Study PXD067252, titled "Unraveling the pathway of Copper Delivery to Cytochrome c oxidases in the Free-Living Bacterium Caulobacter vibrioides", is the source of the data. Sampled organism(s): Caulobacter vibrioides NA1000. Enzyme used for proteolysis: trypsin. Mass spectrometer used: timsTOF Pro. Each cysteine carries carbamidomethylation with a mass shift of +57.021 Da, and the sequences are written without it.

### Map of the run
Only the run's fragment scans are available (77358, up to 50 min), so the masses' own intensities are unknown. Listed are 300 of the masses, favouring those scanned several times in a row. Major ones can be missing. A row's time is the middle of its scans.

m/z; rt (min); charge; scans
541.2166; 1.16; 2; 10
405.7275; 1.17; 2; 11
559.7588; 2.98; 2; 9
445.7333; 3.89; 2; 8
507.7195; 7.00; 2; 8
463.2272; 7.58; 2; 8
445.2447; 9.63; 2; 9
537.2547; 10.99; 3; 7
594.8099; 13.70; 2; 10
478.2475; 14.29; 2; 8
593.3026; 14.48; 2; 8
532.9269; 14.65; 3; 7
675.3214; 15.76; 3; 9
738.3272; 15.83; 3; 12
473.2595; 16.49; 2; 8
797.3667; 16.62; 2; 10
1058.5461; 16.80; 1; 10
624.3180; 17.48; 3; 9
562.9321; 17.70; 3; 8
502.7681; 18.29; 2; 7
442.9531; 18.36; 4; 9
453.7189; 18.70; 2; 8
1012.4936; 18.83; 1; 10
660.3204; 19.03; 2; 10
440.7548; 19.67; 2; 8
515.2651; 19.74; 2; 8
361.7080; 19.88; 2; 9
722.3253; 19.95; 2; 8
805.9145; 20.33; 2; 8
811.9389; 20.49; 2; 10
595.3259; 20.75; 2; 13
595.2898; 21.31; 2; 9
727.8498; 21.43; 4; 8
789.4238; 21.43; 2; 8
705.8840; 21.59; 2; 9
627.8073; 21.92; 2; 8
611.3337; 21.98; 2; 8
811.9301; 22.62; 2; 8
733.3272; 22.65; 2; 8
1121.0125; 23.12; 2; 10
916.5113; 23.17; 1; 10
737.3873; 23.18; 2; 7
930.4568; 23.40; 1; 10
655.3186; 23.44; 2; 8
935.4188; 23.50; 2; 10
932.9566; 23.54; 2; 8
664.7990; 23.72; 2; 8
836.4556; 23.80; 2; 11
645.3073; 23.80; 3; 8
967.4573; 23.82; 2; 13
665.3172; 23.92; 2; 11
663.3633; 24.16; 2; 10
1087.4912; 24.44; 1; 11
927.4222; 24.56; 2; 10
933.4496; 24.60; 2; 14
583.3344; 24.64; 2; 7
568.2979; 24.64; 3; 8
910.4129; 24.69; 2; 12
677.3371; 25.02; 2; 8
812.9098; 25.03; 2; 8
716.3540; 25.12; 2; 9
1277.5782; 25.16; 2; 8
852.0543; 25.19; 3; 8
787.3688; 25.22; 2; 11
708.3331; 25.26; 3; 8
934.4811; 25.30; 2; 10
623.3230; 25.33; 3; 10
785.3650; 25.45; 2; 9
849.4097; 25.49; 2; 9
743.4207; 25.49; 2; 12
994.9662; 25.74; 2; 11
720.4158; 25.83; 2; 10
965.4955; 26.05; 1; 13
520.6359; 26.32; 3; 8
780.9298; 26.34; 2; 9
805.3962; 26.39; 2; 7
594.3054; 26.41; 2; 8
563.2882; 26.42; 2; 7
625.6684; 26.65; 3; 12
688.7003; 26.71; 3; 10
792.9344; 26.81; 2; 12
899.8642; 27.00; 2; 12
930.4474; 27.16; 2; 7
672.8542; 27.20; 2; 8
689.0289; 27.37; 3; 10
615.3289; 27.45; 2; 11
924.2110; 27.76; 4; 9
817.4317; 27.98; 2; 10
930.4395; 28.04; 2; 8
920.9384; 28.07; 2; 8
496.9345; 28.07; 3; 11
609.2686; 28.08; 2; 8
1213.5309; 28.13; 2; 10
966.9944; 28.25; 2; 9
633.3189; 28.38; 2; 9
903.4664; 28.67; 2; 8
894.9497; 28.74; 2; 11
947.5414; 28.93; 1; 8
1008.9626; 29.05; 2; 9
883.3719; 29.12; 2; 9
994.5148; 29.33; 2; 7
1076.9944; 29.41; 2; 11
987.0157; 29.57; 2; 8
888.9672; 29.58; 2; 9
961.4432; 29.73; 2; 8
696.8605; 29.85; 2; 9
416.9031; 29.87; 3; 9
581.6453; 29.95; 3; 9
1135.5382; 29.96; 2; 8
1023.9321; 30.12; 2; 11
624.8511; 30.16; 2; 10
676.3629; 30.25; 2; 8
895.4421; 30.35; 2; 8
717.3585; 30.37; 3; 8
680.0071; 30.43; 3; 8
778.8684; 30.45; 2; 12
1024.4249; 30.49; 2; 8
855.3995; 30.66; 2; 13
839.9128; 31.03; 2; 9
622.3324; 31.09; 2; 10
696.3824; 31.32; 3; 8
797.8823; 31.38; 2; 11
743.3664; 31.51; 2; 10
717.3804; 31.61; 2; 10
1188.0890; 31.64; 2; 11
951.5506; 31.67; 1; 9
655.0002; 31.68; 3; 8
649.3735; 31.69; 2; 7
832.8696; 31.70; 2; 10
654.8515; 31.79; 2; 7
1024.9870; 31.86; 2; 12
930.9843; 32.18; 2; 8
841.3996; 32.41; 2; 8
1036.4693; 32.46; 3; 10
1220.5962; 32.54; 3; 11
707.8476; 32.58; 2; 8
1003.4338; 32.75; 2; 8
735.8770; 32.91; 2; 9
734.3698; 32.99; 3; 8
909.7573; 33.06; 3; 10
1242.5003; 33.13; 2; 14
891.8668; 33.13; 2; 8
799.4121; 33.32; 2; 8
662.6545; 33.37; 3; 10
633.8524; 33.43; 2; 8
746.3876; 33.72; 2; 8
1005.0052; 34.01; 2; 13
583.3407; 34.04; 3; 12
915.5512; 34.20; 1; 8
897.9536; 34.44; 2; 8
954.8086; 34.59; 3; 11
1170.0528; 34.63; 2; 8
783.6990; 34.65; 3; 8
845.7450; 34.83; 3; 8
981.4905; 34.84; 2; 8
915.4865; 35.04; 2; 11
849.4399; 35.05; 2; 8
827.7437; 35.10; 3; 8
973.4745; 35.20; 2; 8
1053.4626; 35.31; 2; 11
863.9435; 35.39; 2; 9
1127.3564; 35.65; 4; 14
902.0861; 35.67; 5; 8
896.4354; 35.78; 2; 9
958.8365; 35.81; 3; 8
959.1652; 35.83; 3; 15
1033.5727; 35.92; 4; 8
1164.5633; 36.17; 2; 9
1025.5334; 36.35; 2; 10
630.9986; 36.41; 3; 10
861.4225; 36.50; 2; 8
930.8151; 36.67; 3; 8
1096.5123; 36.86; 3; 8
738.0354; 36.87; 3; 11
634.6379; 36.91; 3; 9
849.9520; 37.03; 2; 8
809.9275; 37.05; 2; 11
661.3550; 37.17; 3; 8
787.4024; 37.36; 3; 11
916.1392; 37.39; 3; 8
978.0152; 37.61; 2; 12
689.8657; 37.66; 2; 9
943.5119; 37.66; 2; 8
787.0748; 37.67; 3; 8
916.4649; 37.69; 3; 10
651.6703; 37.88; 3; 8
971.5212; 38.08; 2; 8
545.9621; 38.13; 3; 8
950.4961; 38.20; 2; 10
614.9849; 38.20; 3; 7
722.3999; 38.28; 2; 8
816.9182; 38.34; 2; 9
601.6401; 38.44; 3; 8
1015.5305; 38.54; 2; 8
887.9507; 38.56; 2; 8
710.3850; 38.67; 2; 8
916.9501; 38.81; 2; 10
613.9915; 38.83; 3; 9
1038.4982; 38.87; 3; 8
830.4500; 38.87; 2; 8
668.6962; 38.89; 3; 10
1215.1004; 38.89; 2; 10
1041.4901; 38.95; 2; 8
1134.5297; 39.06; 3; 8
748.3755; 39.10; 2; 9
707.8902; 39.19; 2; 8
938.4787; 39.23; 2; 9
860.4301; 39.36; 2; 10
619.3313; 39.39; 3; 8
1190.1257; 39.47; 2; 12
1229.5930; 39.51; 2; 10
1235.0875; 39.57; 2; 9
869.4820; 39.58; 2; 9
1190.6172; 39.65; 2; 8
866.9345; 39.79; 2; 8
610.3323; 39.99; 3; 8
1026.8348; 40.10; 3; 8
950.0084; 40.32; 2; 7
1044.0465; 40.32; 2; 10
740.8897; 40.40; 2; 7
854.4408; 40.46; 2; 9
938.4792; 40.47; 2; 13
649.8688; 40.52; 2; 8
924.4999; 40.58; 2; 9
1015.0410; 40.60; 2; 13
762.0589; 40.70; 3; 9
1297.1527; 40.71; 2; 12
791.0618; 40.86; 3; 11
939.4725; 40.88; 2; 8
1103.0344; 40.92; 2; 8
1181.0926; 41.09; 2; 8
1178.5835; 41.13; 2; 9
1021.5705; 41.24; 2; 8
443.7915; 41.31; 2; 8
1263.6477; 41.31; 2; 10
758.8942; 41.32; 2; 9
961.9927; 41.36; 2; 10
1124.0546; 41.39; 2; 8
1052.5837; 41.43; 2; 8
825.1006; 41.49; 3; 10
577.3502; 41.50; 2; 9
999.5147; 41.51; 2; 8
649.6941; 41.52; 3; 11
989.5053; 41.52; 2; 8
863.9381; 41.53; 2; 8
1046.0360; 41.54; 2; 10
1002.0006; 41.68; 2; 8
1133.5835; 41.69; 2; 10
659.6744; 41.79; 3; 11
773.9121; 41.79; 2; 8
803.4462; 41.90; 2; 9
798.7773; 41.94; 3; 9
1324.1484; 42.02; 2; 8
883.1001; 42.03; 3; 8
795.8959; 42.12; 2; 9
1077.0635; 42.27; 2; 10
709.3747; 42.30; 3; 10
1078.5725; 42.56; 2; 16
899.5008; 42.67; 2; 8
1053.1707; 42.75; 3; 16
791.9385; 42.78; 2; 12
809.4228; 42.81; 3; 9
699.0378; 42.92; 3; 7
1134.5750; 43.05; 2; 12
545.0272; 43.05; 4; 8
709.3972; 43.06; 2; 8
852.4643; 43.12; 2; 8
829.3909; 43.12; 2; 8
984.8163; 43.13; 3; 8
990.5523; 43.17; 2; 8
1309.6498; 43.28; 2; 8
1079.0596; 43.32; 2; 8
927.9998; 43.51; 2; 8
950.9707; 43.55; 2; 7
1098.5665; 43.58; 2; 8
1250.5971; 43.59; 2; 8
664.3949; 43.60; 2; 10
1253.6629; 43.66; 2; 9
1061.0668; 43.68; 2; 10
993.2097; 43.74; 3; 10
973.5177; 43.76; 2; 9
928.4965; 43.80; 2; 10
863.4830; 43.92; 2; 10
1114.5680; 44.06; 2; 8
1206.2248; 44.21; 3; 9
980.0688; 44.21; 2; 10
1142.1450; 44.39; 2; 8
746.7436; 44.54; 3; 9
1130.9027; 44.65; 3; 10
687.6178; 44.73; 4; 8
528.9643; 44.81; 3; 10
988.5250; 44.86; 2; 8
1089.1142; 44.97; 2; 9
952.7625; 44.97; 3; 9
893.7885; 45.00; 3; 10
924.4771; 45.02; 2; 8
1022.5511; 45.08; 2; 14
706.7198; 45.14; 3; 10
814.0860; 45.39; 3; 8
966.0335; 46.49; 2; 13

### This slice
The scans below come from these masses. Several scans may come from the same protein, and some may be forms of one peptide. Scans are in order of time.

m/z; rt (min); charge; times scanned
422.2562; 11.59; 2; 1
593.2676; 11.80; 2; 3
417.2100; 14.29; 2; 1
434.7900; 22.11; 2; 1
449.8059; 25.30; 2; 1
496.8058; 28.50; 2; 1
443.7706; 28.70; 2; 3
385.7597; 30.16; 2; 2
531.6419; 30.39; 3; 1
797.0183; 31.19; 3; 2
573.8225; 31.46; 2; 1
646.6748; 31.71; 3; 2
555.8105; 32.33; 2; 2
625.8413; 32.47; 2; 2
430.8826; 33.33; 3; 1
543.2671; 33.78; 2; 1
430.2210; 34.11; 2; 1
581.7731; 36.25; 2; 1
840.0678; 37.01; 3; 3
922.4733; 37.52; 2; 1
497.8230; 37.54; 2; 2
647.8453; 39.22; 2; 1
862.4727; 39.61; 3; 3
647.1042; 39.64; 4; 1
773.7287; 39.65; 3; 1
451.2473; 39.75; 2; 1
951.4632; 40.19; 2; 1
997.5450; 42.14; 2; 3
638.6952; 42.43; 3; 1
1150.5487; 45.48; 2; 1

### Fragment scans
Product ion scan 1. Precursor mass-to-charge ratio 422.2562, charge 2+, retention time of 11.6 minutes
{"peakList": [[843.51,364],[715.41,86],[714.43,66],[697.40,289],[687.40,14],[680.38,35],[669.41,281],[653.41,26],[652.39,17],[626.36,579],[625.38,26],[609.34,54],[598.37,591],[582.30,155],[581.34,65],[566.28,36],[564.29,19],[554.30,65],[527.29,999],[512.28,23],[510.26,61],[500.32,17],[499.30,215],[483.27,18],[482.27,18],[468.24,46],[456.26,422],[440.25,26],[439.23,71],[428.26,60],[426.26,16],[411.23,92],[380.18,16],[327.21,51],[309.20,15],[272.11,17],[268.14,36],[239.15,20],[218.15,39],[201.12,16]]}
Explained peaks: 218.15 = y(2); 239.15 = b(2)-NH3; 309.20 = b(3)-H2O; 327.21 = b(3); 428.26 = a(4); 439.23 = b(4)-NH3; 456.26 = b(4); 499.30 = a(5); 510.26 = b(5)-NH3; 527.29 = b(5); 598.37 = a(6); 609.34 = b(6)-NH3; 626.36 = b(6); 669.41 = a(7); 680.38 = b(7)-NH3; 687.40 = y(7); 697.40 = b(7); 843.51 = precursor
Hits:
1. RVAEAVAK (almost certain, 99%)

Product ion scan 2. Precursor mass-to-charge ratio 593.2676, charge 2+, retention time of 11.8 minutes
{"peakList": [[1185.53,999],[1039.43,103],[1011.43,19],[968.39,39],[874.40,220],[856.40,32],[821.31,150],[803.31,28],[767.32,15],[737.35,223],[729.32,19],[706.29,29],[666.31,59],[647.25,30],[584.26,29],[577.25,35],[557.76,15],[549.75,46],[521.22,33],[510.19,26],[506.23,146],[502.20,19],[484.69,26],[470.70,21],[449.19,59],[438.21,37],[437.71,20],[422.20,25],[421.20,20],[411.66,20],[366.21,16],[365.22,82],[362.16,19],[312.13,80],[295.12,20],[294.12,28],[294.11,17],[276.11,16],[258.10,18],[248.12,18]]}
Explained peaks: 294.12 = b(3)-H2O; 312.13 = b(3); 362.16 = internal SHH; 365.22 = y(3); 437.71 = y(8)(2+); 449.19 = b(4); 484.69 = b(9)(2+); 506.23 = y(9)(2+); 549.75 = y(10)(2+); 577.25 = b(6); 584.26 = precursor-H2O(2+); 666.31 = y(6); 706.29 = b(7); 737.35 = y(7); 803.31 = b(8)-H2O; 821.31 = b(8); 856.40 = y(8)-H2O; 874.40 = y(8); 968.39 = b(9); 1011.43 = a(10); 1039.43 = b(10); 1185.53 = precursor
Hits:
1. SSHHAGEDFAK (almost certain, 99%)

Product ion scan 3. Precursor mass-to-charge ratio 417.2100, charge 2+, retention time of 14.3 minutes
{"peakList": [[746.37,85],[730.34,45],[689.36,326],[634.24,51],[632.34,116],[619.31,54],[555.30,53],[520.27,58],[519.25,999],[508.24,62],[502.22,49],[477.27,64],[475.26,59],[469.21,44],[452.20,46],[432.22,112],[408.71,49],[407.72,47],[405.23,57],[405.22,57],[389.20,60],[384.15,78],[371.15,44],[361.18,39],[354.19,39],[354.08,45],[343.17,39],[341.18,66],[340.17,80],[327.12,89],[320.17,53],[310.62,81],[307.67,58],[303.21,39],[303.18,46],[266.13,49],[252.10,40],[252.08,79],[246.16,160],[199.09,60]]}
Explained peaks: 246.16 = y(2); 307.67 = y(6)-H2O(2+); 361.18 = y(3); 432.22 = y(4); 502.22 = y(5)-NH3; 519.25 = y(5); 632.34 = y(6); 689.36 = y(7); 746.37 = y(8)
Hits:
1. SGGLSADAR (almost certain, 99%)

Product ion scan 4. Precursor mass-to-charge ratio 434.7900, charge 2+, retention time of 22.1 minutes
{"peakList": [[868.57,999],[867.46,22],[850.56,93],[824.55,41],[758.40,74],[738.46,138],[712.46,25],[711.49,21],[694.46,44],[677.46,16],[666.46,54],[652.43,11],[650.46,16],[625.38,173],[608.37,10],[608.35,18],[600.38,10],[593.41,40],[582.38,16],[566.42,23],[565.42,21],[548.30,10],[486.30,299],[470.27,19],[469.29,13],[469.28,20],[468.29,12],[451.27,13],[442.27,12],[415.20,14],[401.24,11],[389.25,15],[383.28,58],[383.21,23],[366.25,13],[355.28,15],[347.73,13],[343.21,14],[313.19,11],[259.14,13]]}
Explained peaks: 259.14 = y(2)-NH3; 313.19 = y(5)-NH3(2+); 347.73 = b(6)(2+); 355.28 = a(3); 366.25 = b(3)-NH3; 383.28 = b(3); 389.25 = y(3); 468.29 = y(4)-H2O; 469.28 = y(4)-NH3; 486.30 = y(4); 565.42 = a(5); 593.41 = b(5); 625.38 = y(5)-NH3; 666.46 = a(6); 694.46 = b(6); 738.46 = y(6)-NH3; 868.57 = precursor
Hits:
1. LLRPLTR (highly likely, 95%)

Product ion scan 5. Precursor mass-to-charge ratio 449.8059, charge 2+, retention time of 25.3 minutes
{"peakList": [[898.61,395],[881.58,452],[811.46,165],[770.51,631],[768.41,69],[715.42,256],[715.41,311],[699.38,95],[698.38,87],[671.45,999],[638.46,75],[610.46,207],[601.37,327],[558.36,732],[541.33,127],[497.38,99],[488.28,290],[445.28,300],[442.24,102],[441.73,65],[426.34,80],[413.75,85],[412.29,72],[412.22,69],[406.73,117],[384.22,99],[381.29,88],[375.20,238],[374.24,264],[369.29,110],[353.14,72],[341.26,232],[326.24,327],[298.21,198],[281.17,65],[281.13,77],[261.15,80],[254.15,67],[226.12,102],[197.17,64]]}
Explained peaks: 261.15 = y(2); 298.21 = internal ILA; 326.24 = internal VIL; 341.26 = b(3); 374.24 = y(3); 445.28 = y(4); 541.33 = y(5)-NH3; 558.36 = y(5); 610.46 = a(6); 638.46 = b(6); 671.45 = y(6); 770.51 = y(7); 898.61 = precursor
Hits:
1. KVILALNK (almost certain, 99%)
Another precursor seems to contribute: SPNILAER (2+, m/z 450.25): 375.20 = y(3); 412.22 = b(4); 488.28 = y(4); 601.37 = y(5); 715.41 = y(6)

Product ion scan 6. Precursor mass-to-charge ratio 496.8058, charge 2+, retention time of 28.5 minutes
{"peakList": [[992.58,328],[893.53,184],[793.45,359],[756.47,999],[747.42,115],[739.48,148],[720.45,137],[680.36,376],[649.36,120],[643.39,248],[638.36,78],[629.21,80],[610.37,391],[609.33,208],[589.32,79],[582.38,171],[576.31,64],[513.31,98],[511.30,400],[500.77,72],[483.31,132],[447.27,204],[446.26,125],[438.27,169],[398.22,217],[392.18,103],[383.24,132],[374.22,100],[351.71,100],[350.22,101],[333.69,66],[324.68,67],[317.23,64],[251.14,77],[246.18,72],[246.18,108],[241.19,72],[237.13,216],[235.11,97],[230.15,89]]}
Explained peaks: 237.13 = b(2); 246.18 = y(2); 350.22 = b(3); 374.22 = b(6)(2+); 383.24 = y(3); 398.22 = internal HLF; 447.27 = y(7)(2+); 511.30 = internal HLFL; 582.38 = a(5); 610.37 = b(5); 643.39 = y(5); 747.42 = b(6); 756.47 = y(6); 893.53 = y(7)
Hits:
1. VHLFLHVK (almost certain, 99%)

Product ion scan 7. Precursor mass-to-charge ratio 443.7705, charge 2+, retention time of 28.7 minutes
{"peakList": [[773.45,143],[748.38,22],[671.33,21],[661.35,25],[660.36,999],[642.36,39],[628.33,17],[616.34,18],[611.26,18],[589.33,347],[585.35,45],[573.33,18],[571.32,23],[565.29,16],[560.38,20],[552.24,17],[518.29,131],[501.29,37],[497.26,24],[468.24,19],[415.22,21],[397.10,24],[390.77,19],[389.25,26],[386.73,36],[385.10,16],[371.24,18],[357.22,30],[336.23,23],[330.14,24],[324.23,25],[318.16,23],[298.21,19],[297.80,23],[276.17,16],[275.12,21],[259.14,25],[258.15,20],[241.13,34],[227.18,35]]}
Explained peaks: 227.18 = b(2); 258.15 = y(2)-H2O; 259.14 = y(2)-NH3; 276.17 = y(2); 298.21 = b(3); 371.24 = y(3)-H2O; 389.25 = y(3); 415.22 = internal AEIT; 518.29 = y(4); 571.32 = y(5)-H2O; 589.33 = y(5); 642.36 = y(6)-H2O; 660.36 = y(6); 773.45 = y(7)
Hits:
1. LLAAEITR (almost certain, 99%)

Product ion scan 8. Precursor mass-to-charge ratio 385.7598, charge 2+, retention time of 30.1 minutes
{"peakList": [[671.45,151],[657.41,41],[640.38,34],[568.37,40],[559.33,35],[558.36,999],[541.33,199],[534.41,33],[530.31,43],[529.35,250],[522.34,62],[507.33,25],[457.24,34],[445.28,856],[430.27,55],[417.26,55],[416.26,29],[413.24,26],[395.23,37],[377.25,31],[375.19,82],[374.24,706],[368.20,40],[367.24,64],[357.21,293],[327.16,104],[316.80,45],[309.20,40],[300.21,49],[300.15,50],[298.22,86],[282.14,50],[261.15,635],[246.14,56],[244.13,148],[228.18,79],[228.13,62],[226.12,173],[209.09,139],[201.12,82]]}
Relative to scan 5, the neutral mass is about 128.09 Da lighter. The peaks in common include scan 5's y(2), y(3), y(4), y(5) and y(6).
Explained peaks: 244.13 = y(2)-NH3; 261.15 = y(2); 357.21 = y(3)-NH3; 374.24 = y(3); 377.25 = precursor-NH3(2+); 445.28 = y(4); 541.33 = y(5)-NH3; 558.36 = y(5); 671.45 = y(6)
Hits:
1. VILALNK (almost certain, 99%)

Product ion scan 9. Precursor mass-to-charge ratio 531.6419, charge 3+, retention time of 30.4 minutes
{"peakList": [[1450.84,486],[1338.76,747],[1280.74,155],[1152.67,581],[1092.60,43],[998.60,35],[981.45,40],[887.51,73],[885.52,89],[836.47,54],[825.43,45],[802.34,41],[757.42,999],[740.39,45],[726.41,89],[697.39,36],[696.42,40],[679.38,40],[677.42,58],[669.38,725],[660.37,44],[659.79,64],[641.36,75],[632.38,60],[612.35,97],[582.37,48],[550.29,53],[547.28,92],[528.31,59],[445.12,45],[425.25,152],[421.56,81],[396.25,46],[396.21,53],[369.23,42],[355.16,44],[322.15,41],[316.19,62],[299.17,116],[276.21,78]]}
Explained peaks: 299.17 = internal AIGG; 528.31 = y(10)(2+); 547.28 = y(5); 612.35 = y(12)(2+); 660.37 = y(6); 669.38 = y(14)(2+); 740.39 = y(7)-NH3; 757.42 = y(7); 885.52 = y(8); 998.60 = y(9); 1152.67 = y(11); 1280.74 = y(13); 1450.84 = y(15)
Hits:
1. AAIGGAPGLKPITAEAR (almost certain, 99%)

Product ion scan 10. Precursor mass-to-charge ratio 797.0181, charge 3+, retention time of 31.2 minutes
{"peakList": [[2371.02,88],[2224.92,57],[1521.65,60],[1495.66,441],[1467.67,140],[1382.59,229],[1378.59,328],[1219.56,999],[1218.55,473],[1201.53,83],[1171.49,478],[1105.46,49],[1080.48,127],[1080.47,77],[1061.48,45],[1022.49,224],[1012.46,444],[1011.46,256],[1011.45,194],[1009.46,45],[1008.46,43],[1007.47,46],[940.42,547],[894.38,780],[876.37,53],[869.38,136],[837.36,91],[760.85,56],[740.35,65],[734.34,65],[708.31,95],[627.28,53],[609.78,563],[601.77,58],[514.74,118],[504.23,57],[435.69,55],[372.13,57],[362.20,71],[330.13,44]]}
Explained peaks: 362.20 = y(3); 372.13 = internal CPN; 504.23 = y(8)(2+); 609.78 = y(10)(2+); 708.31 = y(5); 740.35 = b(6); 760.85 = y(13)(2+); 837.36 = y(6); 869.38 = b(7); 876.37 = y(7)-H2O; 894.38 = y(7); 940.42 = b(8); 1007.47 = y(8); 1011.45 = b(9); 1171.49 = b(10); 1201.53 = y(10)-NH3; 1218.55 = y(10); 1378.59 = y(11); 1382.59 = b(12); 1467.67 = a(13); 1495.66 = b(13); 2224.92 = b(19)-H2O
Hits:
1. LHTVCEEAACPNIGECWSQK (almost certain, 99%)

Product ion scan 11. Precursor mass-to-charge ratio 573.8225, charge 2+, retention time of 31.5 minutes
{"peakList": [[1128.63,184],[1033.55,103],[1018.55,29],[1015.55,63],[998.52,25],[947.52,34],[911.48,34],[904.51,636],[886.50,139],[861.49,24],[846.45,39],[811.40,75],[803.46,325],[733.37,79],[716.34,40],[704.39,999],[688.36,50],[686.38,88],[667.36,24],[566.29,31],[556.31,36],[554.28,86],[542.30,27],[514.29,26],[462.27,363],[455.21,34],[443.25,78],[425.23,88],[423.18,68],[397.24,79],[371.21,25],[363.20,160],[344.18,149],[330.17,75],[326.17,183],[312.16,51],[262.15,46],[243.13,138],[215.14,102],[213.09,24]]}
Explained peaks: 215.14 = a(2); 243.13 = b(2); 262.15 = y(2); 312.16 = internal ETV-H2O; 326.17 = b(3)-H2O; 330.17 = internal ETV; 344.18 = b(3); 363.20 = y(3); 425.23 = b(4)-H2O; 443.25 = b(4); 462.27 = y(4); 554.28 = b(5)-H2O; 667.36 = b(6)-H2O; 686.38 = y(6)-H2O; 704.39 = y(6); 803.46 = y(7); 886.50 = y(8)-H2O; 904.51 = y(8); 1015.55 = y(9)-H2O; 1033.55 = y(9)
Hits:
1. LETVEIVTSR (almost certain, 99%)

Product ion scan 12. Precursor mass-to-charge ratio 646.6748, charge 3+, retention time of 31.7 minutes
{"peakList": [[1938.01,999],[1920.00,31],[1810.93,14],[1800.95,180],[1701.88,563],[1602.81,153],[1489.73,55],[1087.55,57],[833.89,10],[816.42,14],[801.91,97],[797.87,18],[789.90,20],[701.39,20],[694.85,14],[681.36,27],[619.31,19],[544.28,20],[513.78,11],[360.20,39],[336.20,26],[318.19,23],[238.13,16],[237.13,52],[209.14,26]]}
Explained peaks: 209.14 = a(2); 237.13 = b(2); 318.19 = b(3)-H2O; 336.20 = b(3); 360.20 = y(4); 544.28 = y(10)(2+); 619.31 = b(11)(2+); 694.85 = y(13)(2+); 701.39 = y(7); 789.90 = b(14)(2+); 801.91 = y(15)(2+); 816.42 = y(8); 1087.55 = y(10); 1489.73 = y(14); 1602.81 = y(15); 1701.88 = y(16); 1800.95 = y(17); 1938.01 = precursor
Hits:
1. HVVITSVDRDDLLDGGAR (almost certain, 99%)

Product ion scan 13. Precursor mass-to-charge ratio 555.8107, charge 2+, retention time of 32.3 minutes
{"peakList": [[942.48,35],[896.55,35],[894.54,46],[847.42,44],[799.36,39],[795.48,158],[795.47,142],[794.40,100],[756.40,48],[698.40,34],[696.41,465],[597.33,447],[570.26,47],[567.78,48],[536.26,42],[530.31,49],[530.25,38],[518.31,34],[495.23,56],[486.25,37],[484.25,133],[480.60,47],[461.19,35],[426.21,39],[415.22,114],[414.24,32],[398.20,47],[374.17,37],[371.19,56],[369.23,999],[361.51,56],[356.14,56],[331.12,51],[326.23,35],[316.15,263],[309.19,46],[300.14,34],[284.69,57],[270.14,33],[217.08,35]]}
Explained peaks: 217.08 = b(2); 316.15 = b(3); 369.23 = y(3); 415.22 = b(4); 484.25 = y(4); 597.33 = y(5); 696.41 = y(6); 795.47 = y(7); 894.54 = y(8)
Hits:
1. TDVVVIDPPR (almost certain, 99%)

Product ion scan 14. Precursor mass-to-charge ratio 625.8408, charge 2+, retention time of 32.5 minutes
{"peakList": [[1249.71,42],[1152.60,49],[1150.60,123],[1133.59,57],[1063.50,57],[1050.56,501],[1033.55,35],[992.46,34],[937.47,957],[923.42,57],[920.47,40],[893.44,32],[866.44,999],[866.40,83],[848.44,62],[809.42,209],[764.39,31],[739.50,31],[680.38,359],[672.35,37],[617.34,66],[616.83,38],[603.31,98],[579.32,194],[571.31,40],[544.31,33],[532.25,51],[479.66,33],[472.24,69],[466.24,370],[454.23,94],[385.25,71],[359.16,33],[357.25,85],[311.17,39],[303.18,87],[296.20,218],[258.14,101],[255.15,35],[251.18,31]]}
Explained peaks: 296.20 = b(3)-H2O; 303.18 = y(3); 357.25 = a(4); 385.25 = b(4); 466.24 = y(4); 571.31 = b(6); 579.32 = y(5); 616.83 = precursor-H2O(2+); 672.35 = b(7); 680.38 = y(6); 809.42 = y(7); 848.44 = y(8)-H2O; 866.44 = y(8); 937.47 = y(9); 1050.56 = y(10); 1133.59 = y(11)-H2O
Hits:
1. VTLAGETIYGAR (almost certain, 99%)

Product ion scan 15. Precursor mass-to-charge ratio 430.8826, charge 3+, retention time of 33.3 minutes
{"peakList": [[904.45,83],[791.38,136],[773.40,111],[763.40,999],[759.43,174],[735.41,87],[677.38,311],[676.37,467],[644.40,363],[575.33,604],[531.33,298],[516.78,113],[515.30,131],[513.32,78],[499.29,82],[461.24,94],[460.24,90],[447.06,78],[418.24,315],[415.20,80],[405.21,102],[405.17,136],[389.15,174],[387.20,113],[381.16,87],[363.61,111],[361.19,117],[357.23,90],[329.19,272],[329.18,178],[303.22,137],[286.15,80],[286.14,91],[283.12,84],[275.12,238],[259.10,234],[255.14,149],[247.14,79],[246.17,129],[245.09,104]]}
Explained peaks: 259.10 = b(2); 303.22 = y(2); 389.15 = internal LCD; 418.24 = y(3); 460.24 = y(7)(2+); 513.32 = y(4)-H2O; 516.78 = y(8)(2+); 531.33 = y(4); 644.40 = y(5); 759.43 = y(6)
Hits:
1. EELCDILDRK (almost certain, 99%)

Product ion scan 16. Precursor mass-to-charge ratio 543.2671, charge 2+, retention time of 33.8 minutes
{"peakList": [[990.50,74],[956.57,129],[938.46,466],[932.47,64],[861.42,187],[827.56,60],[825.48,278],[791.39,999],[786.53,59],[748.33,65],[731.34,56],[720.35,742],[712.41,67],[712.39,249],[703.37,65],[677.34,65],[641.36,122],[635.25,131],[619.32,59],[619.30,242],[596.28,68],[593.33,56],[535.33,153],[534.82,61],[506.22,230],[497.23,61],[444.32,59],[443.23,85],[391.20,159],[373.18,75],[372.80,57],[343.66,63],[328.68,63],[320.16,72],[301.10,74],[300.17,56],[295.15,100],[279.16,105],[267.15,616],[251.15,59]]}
Explained peaks: 267.15 = a(2); 295.15 = b(2); 320.16 = internal FAT; 373.18 = y(3)-H2O; 391.20 = y(3); 506.22 = y(4); 619.30 = y(5); 677.34 = b(6)-H2O; 720.35 = y(6); 791.39 = y(7); 938.46 = y(8)
Hits:
1. FFATLDTDR (almost certain, 99%)
Another precursor seems to contribute: KGGGEIVALLK (2+, m/z 542.84): 300.17 = b(4); 444.32 = y(4); 641.36 = b(7); 825.48 = b(9); 956.57 = y(10)

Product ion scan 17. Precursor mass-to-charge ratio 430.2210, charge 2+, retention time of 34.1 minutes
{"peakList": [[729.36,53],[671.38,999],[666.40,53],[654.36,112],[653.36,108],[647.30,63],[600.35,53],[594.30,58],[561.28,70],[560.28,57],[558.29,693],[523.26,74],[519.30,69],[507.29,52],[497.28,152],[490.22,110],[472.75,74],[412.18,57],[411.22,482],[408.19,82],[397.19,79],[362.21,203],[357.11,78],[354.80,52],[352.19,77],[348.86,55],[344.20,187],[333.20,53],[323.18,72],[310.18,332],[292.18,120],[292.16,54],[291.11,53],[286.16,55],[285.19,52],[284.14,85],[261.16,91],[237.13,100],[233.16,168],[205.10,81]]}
Explained peaks: 233.16 = internal LF-CO; 261.16 = internal LF; 284.14 = b(3)-H2O; 310.18 = y(2); 344.20 = internal LFT-H2O; 362.21 = internal LFT; 411.22 = y(3); 558.29 = y(4); 653.36 = y(5)-H2O; 671.38 = y(5)
Hits:
1. GMLFTYK (almost certain, 99%)

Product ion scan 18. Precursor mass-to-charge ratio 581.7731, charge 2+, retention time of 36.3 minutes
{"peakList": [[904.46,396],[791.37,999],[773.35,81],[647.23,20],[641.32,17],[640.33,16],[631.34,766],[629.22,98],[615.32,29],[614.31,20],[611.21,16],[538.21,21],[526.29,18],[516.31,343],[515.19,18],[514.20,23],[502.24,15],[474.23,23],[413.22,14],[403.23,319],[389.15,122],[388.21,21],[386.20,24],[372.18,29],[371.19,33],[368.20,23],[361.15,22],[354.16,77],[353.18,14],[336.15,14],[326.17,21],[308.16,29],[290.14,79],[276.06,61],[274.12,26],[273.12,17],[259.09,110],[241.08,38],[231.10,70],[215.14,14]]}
Compared with scan 15, the neutral mass is about 128.09 Da lighter. Recurring here: that scan's b(2). Moved by the same mass: scan 15's y(3) to 290.14 (y(2) here), y(4) to 403.23 (y(3) here), y(5) to 516.31 (y(4) here), y(6) to 631.34 (y(5) here).
Explained peaks: 231.10 = a(2); 241.08 = b(2)-H2O; 259.09 = b(2); 273.12 = y(2)-NH3; 274.12 = internal LC; 276.06 = internal CD; 290.14 = y(2); 354.16 = b(3)-H2O; 372.18 = b(3); 386.20 = y(3)-NH3; 389.15 = internal LCD; 403.23 = y(3); 502.24 = internal LCDI; 514.20 = b(4)-H2O; 516.31 = y(4); 614.31 = y(5)-NH3; 629.22 = b(5)-H2O; 631.34 = y(5); 647.23 = b(5); 791.37 = y(6); 904.46 = y(7)
Hits:
1. EELCDILDR (almost certain, 99%)

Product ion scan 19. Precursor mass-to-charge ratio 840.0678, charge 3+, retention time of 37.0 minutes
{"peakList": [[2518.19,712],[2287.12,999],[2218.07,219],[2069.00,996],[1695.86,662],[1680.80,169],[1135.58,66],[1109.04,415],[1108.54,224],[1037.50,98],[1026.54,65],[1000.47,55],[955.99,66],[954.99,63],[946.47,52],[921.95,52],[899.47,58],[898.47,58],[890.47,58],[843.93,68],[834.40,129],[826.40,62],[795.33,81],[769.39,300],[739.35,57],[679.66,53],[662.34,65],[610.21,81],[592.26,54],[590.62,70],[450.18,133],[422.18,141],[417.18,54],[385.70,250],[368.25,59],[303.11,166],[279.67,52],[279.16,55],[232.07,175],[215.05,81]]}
Explained peaks: 232.07 = b(2); 279.16 = y(4)(2+); 303.11 = b(3); 450.18 = b(4); 610.21 = b(5); 662.34 = y(11)(2+); 769.39 = y(6); 834.40 = precursor-NH3(3+); 946.47 = y(17)-NH3(2+); 954.99 = y(17)(2+); 1108.54 = y(19)(2+); 1109.04 = y(19)(2+)+i; 1695.86 = y(15); 2069.00 = y(18); 2287.12 = y(20); 2518.19 = precursor
Hits:
1. ACAFCNVTTGLPTQLDPDEPRR (highly likely, 90%)

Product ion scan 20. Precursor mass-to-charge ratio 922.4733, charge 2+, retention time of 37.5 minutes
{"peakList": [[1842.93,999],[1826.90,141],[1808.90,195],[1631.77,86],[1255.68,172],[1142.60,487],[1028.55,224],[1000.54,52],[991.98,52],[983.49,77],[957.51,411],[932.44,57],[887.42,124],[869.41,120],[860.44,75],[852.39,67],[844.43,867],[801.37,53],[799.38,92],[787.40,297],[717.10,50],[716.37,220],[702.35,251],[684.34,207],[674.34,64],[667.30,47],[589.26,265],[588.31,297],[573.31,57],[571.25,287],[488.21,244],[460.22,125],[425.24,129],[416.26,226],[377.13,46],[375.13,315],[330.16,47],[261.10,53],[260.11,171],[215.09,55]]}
Explained peaks: 260.11 = b(2); 375.13 = b(3); 416.26 = y(4); 460.22 = a(4); 488.21 = b(4); 571.25 = b(5)-H2O; 588.31 = y(6); 589.26 = b(5); 684.34 = b(6)-H2O; 702.35 = b(6); 716.37 = y(7); 787.40 = y(8); 799.38 = b(7)-NH3; 844.43 = y(9); 869.41 = b(8)-H2O; 887.42 = b(8); 957.51 = y(10); 983.49 = b(9)-NH3; 1028.55 = y(11); 1142.60 = y(12); 1255.68 = y(13)
Hits:
1. MQDLTINAIGAQGDGLAR (almost certain, 99%)

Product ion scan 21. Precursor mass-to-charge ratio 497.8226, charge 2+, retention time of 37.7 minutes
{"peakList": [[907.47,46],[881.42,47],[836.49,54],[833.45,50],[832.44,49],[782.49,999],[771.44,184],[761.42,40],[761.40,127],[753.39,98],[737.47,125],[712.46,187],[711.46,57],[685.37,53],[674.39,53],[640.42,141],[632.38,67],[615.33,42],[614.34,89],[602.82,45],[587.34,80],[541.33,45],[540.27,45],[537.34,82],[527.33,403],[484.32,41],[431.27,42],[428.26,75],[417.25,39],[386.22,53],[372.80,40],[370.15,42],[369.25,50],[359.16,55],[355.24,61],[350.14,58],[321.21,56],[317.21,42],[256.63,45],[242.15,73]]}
Explained peaks: 242.15 = internal VAA; 355.24 = b(4); 527.33 = y(5); 640.42 = y(6); 711.46 = y(7); 782.49 = y(8)
Hits:
1. LVAALPALAR (highly likely, 90%)

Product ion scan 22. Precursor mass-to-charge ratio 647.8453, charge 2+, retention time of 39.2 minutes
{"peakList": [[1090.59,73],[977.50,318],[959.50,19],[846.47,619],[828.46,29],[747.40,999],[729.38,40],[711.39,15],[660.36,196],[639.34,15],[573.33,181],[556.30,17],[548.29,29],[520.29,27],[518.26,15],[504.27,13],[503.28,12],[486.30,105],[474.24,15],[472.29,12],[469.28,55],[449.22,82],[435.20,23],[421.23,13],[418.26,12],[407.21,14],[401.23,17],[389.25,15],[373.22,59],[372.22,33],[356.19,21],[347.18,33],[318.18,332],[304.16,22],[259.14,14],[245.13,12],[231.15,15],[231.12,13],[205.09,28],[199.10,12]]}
Explained peaks: 205.09 = b(2); 231.12 = internal MV; 245.13 = internal LM; 259.14 = y(2)-NH3; 318.18 = b(3); 372.22 = y(3)-NH3; 389.25 = y(3); 449.22 = b(4); 469.28 = y(4)-NH3; 486.30 = y(4); 520.29 = a(5); 548.29 = b(5); 556.30 = y(5)-NH3; 573.33 = y(5); 660.36 = y(6); 729.38 = y(7)-H2O; 747.40 = y(7); 828.46 = y(8)-H2O; 846.47 = y(8); 959.50 = y(9)-H2O; 977.50 = y(9); 1090.59 = y(10)
Hits:
1. GFLMVSSSPLTR (almost certain, 99%)

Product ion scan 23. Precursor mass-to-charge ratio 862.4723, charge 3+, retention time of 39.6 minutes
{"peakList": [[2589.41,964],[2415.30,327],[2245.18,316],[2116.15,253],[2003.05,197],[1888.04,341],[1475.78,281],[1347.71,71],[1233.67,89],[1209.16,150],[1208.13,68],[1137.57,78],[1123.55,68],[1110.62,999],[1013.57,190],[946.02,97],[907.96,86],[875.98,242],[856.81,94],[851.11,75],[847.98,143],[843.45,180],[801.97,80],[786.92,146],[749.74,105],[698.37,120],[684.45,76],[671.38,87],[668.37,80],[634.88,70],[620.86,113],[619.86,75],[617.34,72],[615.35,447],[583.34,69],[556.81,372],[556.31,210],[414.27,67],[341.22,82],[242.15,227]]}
Explained peaks: 242.15 = b(3); 341.22 = b(4); 583.34 = b(6); 615.35 = y(5); 619.86 = y(11)(2+); 668.37 = y(12)-H2O(2+); 698.37 = b(7); 786.92 = b(15)(2+); 843.45 = y(7); 856.81 = precursor-NH3(3+); 875.98 = y(16)(2+); 1013.57 = y(9); 1110.62 = y(10); 1208.13 = y(22)(2+); 1347.71 = b(13); 1475.78 = b(14); 1888.04 = y(17); 2003.05 = y(18); 2116.15 = y(19); 2245.18 = y(20); 2415.30 = y(22)
Hits:
1. AVAVELDHGLLNDKPGLEVPTLER (almost certain, 99%)

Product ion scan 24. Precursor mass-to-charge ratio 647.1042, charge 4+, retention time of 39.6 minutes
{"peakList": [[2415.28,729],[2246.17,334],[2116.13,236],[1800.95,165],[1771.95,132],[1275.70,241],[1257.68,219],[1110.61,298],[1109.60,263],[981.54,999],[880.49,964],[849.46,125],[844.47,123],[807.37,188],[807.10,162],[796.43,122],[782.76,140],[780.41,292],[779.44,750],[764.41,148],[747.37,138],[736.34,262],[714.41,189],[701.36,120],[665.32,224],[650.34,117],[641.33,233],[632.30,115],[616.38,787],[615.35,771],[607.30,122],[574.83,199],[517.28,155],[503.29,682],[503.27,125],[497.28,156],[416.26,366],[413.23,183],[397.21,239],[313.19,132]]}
Same neutral mass as scan 23, at another charge and at about the same time. Recurring here: scan 23's y(5), y(10), y(19) and y(22).
Explained peaks: 413.23 = y(7)-H2O(2+); 503.27 = b(10)(2+); 615.35 = y(5); 714.41 = y(6); 1110.61 = y(10); 1257.68 = y(23)(2+); 2116.13 = y(19); 2415.28 = y(22)
Hits:
1. AVAVELDHGLLNDKPGLEVPTLER (highly likely, 90%)
Another precursor seems to contribute: GAALTTYLSLAGR (2+, m/z 647.36): 313.19 = b(4); 503.29 = y(5); 616.38 = y(6); 779.44 = y(7); 880.49 = y(8); 981.54 = y(9)

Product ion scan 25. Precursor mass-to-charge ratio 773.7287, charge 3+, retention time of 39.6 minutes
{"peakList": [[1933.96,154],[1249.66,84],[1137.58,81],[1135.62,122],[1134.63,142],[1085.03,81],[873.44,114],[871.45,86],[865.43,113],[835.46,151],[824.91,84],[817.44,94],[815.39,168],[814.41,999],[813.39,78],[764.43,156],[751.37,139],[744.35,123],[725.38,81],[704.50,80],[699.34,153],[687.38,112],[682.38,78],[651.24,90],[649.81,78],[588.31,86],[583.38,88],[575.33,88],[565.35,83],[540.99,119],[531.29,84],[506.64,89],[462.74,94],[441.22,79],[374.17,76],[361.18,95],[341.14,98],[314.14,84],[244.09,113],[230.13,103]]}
Explained peaks: 361.18 = y(3); 462.74 = y(8)-H2O(2+); 588.31 = y(5); 649.81 = y(11)(2+); 699.34 = y(6)-H2O; 764.43 = b(8); 814.41 = y(7); 817.44 = b(9)-H2O; 835.46 = b(9); 1134.63 = b(11); 1249.66 = b(12)
Hits:
1. LPLSPGAQAWLDQQPEQVEGR (highly likely, 90%)

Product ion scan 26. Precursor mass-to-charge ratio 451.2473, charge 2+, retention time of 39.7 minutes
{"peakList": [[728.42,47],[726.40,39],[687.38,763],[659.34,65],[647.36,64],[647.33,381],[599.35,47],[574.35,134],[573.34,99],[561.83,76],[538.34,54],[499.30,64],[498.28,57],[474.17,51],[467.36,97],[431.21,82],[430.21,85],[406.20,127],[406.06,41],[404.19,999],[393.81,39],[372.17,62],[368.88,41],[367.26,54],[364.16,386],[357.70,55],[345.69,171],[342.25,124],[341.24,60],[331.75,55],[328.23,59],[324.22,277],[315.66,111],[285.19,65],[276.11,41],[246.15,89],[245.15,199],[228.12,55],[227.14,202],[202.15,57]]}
Explained peaks: no assignments
Hits: no peptide assigned

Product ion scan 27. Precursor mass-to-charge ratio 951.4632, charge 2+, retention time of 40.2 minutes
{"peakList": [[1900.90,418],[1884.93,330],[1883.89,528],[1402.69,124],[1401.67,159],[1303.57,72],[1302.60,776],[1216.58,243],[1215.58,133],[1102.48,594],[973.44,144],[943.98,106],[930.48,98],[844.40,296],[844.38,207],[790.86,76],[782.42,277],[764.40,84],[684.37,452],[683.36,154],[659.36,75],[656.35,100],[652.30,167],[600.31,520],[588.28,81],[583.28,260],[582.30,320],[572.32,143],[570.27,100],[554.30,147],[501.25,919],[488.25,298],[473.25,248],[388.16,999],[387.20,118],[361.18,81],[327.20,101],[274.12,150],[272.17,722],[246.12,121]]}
Explained peaks: 246.12 = a(2); 272.17 = y(2); 274.12 = b(2); 327.20 = internal NLV; 387.20 = y(3); 388.16 = b(3); 473.25 = a(4); 488.25 = y(4); 501.25 = b(4); 572.32 = a(5); 582.30 = b(5)-H2O; 583.28 = b(5)-NH3; 600.31 = b(5); 684.37 = y(6); 782.42 = b(7)-H2O; 844.40 = y(7); 973.44 = y(8); 1102.48 = y(9); 1215.58 = y(10); 1302.60 = y(11); 1401.67 = y(12)
Hits:
1. SWNLVSIEECPVTDPR (almost certain, 99%)

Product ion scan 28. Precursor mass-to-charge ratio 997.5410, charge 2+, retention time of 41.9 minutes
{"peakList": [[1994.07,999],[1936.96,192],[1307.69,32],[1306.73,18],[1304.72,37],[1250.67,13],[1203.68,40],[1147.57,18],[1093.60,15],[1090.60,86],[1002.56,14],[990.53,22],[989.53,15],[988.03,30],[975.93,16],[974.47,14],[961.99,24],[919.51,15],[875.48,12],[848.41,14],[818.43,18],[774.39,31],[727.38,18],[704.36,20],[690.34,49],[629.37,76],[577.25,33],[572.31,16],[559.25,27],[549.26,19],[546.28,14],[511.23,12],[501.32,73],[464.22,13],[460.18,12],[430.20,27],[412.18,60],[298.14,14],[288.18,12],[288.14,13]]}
Explained peaks: 412.18 = b(5)-H2O; 430.20 = b(5); 501.32 = y(4); 559.25 = b(6)-H2O; 577.25 = b(6); 629.37 = y(5); 690.34 = b(7); 1090.60 = y(9); 1203.68 = y(10); 1304.72 = y(11); 1994.07 = precursor
Hits:
1. SAGVDFITIGQYLQPTRK (highly likely, 90%)

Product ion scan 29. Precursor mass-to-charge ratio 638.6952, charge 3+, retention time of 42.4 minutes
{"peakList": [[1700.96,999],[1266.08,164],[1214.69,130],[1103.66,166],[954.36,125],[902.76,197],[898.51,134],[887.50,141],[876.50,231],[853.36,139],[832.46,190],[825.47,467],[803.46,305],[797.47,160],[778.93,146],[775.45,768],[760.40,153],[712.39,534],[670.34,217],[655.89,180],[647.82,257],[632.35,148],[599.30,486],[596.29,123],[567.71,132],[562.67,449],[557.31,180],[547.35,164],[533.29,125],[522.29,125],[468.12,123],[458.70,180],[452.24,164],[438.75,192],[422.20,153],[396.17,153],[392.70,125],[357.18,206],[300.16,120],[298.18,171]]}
Explained peaks: 357.18 = internal PGTT; 438.75 = y(7)(2+); 599.30 = internal PGTTIE; 775.45 = y(6); 876.50 = y(7); 1214.69 = y(10)-NH3; 1700.96 = y(15)
Hits:
1. AAAPGTTIEILTPDFLRK (about even, 60%)

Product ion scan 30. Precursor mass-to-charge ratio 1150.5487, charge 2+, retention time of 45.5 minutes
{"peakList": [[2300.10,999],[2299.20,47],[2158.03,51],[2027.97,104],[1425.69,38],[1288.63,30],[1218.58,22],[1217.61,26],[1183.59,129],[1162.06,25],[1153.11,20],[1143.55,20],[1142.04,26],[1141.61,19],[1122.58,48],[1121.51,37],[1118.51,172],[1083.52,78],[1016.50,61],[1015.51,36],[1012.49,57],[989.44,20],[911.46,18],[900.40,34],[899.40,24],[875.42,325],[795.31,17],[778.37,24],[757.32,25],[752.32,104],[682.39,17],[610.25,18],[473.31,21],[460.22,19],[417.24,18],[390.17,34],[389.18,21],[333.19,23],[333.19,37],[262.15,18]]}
Explained peaks: 262.15 = y(2); 333.19 = y(3); 752.32 = b(7); 778.37 = y(8); 875.42 = y(9); 899.40 = b(8); 1012.49 = b(9); 1083.52 = b(10); 1118.51 = y(11); 1142.04 = precursor-NH3(2+); 1217.61 = y(12); 1288.63 = y(13); 1425.69 = b(13); 2158.03 = y(20); 2300.10 = precursor
Hits:
1. AAEPYGYFLAVGWPSGSDVASR (about even, 45%)
2. AAEPYGYFIAVGWPSGSDVASR (about even, 45%)

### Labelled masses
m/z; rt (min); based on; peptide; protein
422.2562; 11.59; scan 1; RVAEAVAK; lipA
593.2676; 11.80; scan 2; SSHHAGEDFAK; lipA
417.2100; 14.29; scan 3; SGGLSADAR; CC_1326
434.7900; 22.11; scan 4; LLRPLTR; thiL
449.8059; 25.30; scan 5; KVILALNK; era
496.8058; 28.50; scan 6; VHLFLHVK; era
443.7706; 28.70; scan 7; LLAAEITR; era
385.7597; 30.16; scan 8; VILALNK; era
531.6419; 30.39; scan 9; AAIGGAPGLKPITAEAR; CC_1326
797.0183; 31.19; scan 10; LHTVCEEAACPNIGECWSQK; lipA
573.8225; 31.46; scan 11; LETVEIVTSR; DUF192 domain-containing protein (A0A0H3C7Z0)
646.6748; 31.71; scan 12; HVVITSVDRDDLLDGGAR; lipA
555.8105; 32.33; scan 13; TDVVVIDPPR; CC_1326
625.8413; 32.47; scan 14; VTLAGETIYGAR; CC_1326
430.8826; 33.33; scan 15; EELCDILDRK; era
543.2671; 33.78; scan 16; FFATLDTDR; EF-hand domain protein (A0A0H3C8Y9)
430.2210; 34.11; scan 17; GMLFTYK; DUF192 domain-containing protein (A0A0H3C7Z0)
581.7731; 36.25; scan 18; EELCDILDR; era
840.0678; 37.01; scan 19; ACAFCNVTTGLPTQLDPDEPRR; lipA
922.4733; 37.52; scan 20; MQDLTINAIGAQGDGLAR; CC_1326
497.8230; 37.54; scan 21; LVAALPALAR; CC_1326
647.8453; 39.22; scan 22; GFLMVSSSPLTR; lipA
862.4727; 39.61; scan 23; AVAVELDHGLLNDKPGLEVPTLER; 6-carboxy-5,6,7,8-tetrahydropterin synthase (A0A0H3CB73)
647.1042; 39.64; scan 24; AVAVELDHGLLNDKPGLEVPTLER; 6-carboxy-5,6,7,8-tetrahydropterin synthase (A0A0H3CB73)
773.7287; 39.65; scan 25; LPLSPGAQAWLDQQPEQVEGR; thiL
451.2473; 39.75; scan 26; unlabelled; -
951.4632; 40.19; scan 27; SWNLVSIEECPVTDPR; CC_1326
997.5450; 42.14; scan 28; SAGVDFITIGQYLQPTRK; lipA
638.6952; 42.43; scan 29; AAAPGTTIEILTPDFLRK (uncertain); lipA, if the peptide is right
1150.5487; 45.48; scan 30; AAEPYGYFLAVGWPSGSDVASR (I or L uncertain); thiL

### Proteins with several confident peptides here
- Scans 1, 2, 10, 12, 19, 22 and 28: 7 peptides of Lipoyl synthase (lipA, B8GW82). These scans cover residues 60-79, 93-121, 126-143, 249-266 and 290-312 of its 325 residues. Scan 29 may belong here too.
- Scans 3, 9, 13, 14, 20, 21 and 27: 7 peptides of Uncharacterized RNA methyltransferase CC_1326 (CC_1326, Q9A8M7). These scans cover residues 1-18, 138-163, 198-206, 221-232, 310-326 and 341-350 of its 415 residues.
- Scans 4, 25 and 30: 3 peptides of Thiamine-monophosphate kinase (thiL, Q9A8J2). These scans cover residues 41-47, 108-129 and 266-286 of its 352 residues.
- Scans 5, 6, 7, 8, 15 and 18: 6 peptides of GTPase Era (era, B8H630). These scans cover residues 134-141, 207-214 and 278-295 of its 316 residues.
- Scans 11 and 17: 2 peptides of DUF192 domain-containing protein (CCNA_01452, A0A0H3C7Z0). These scans cover residues 61-70 and 101-107 of its 184 residues.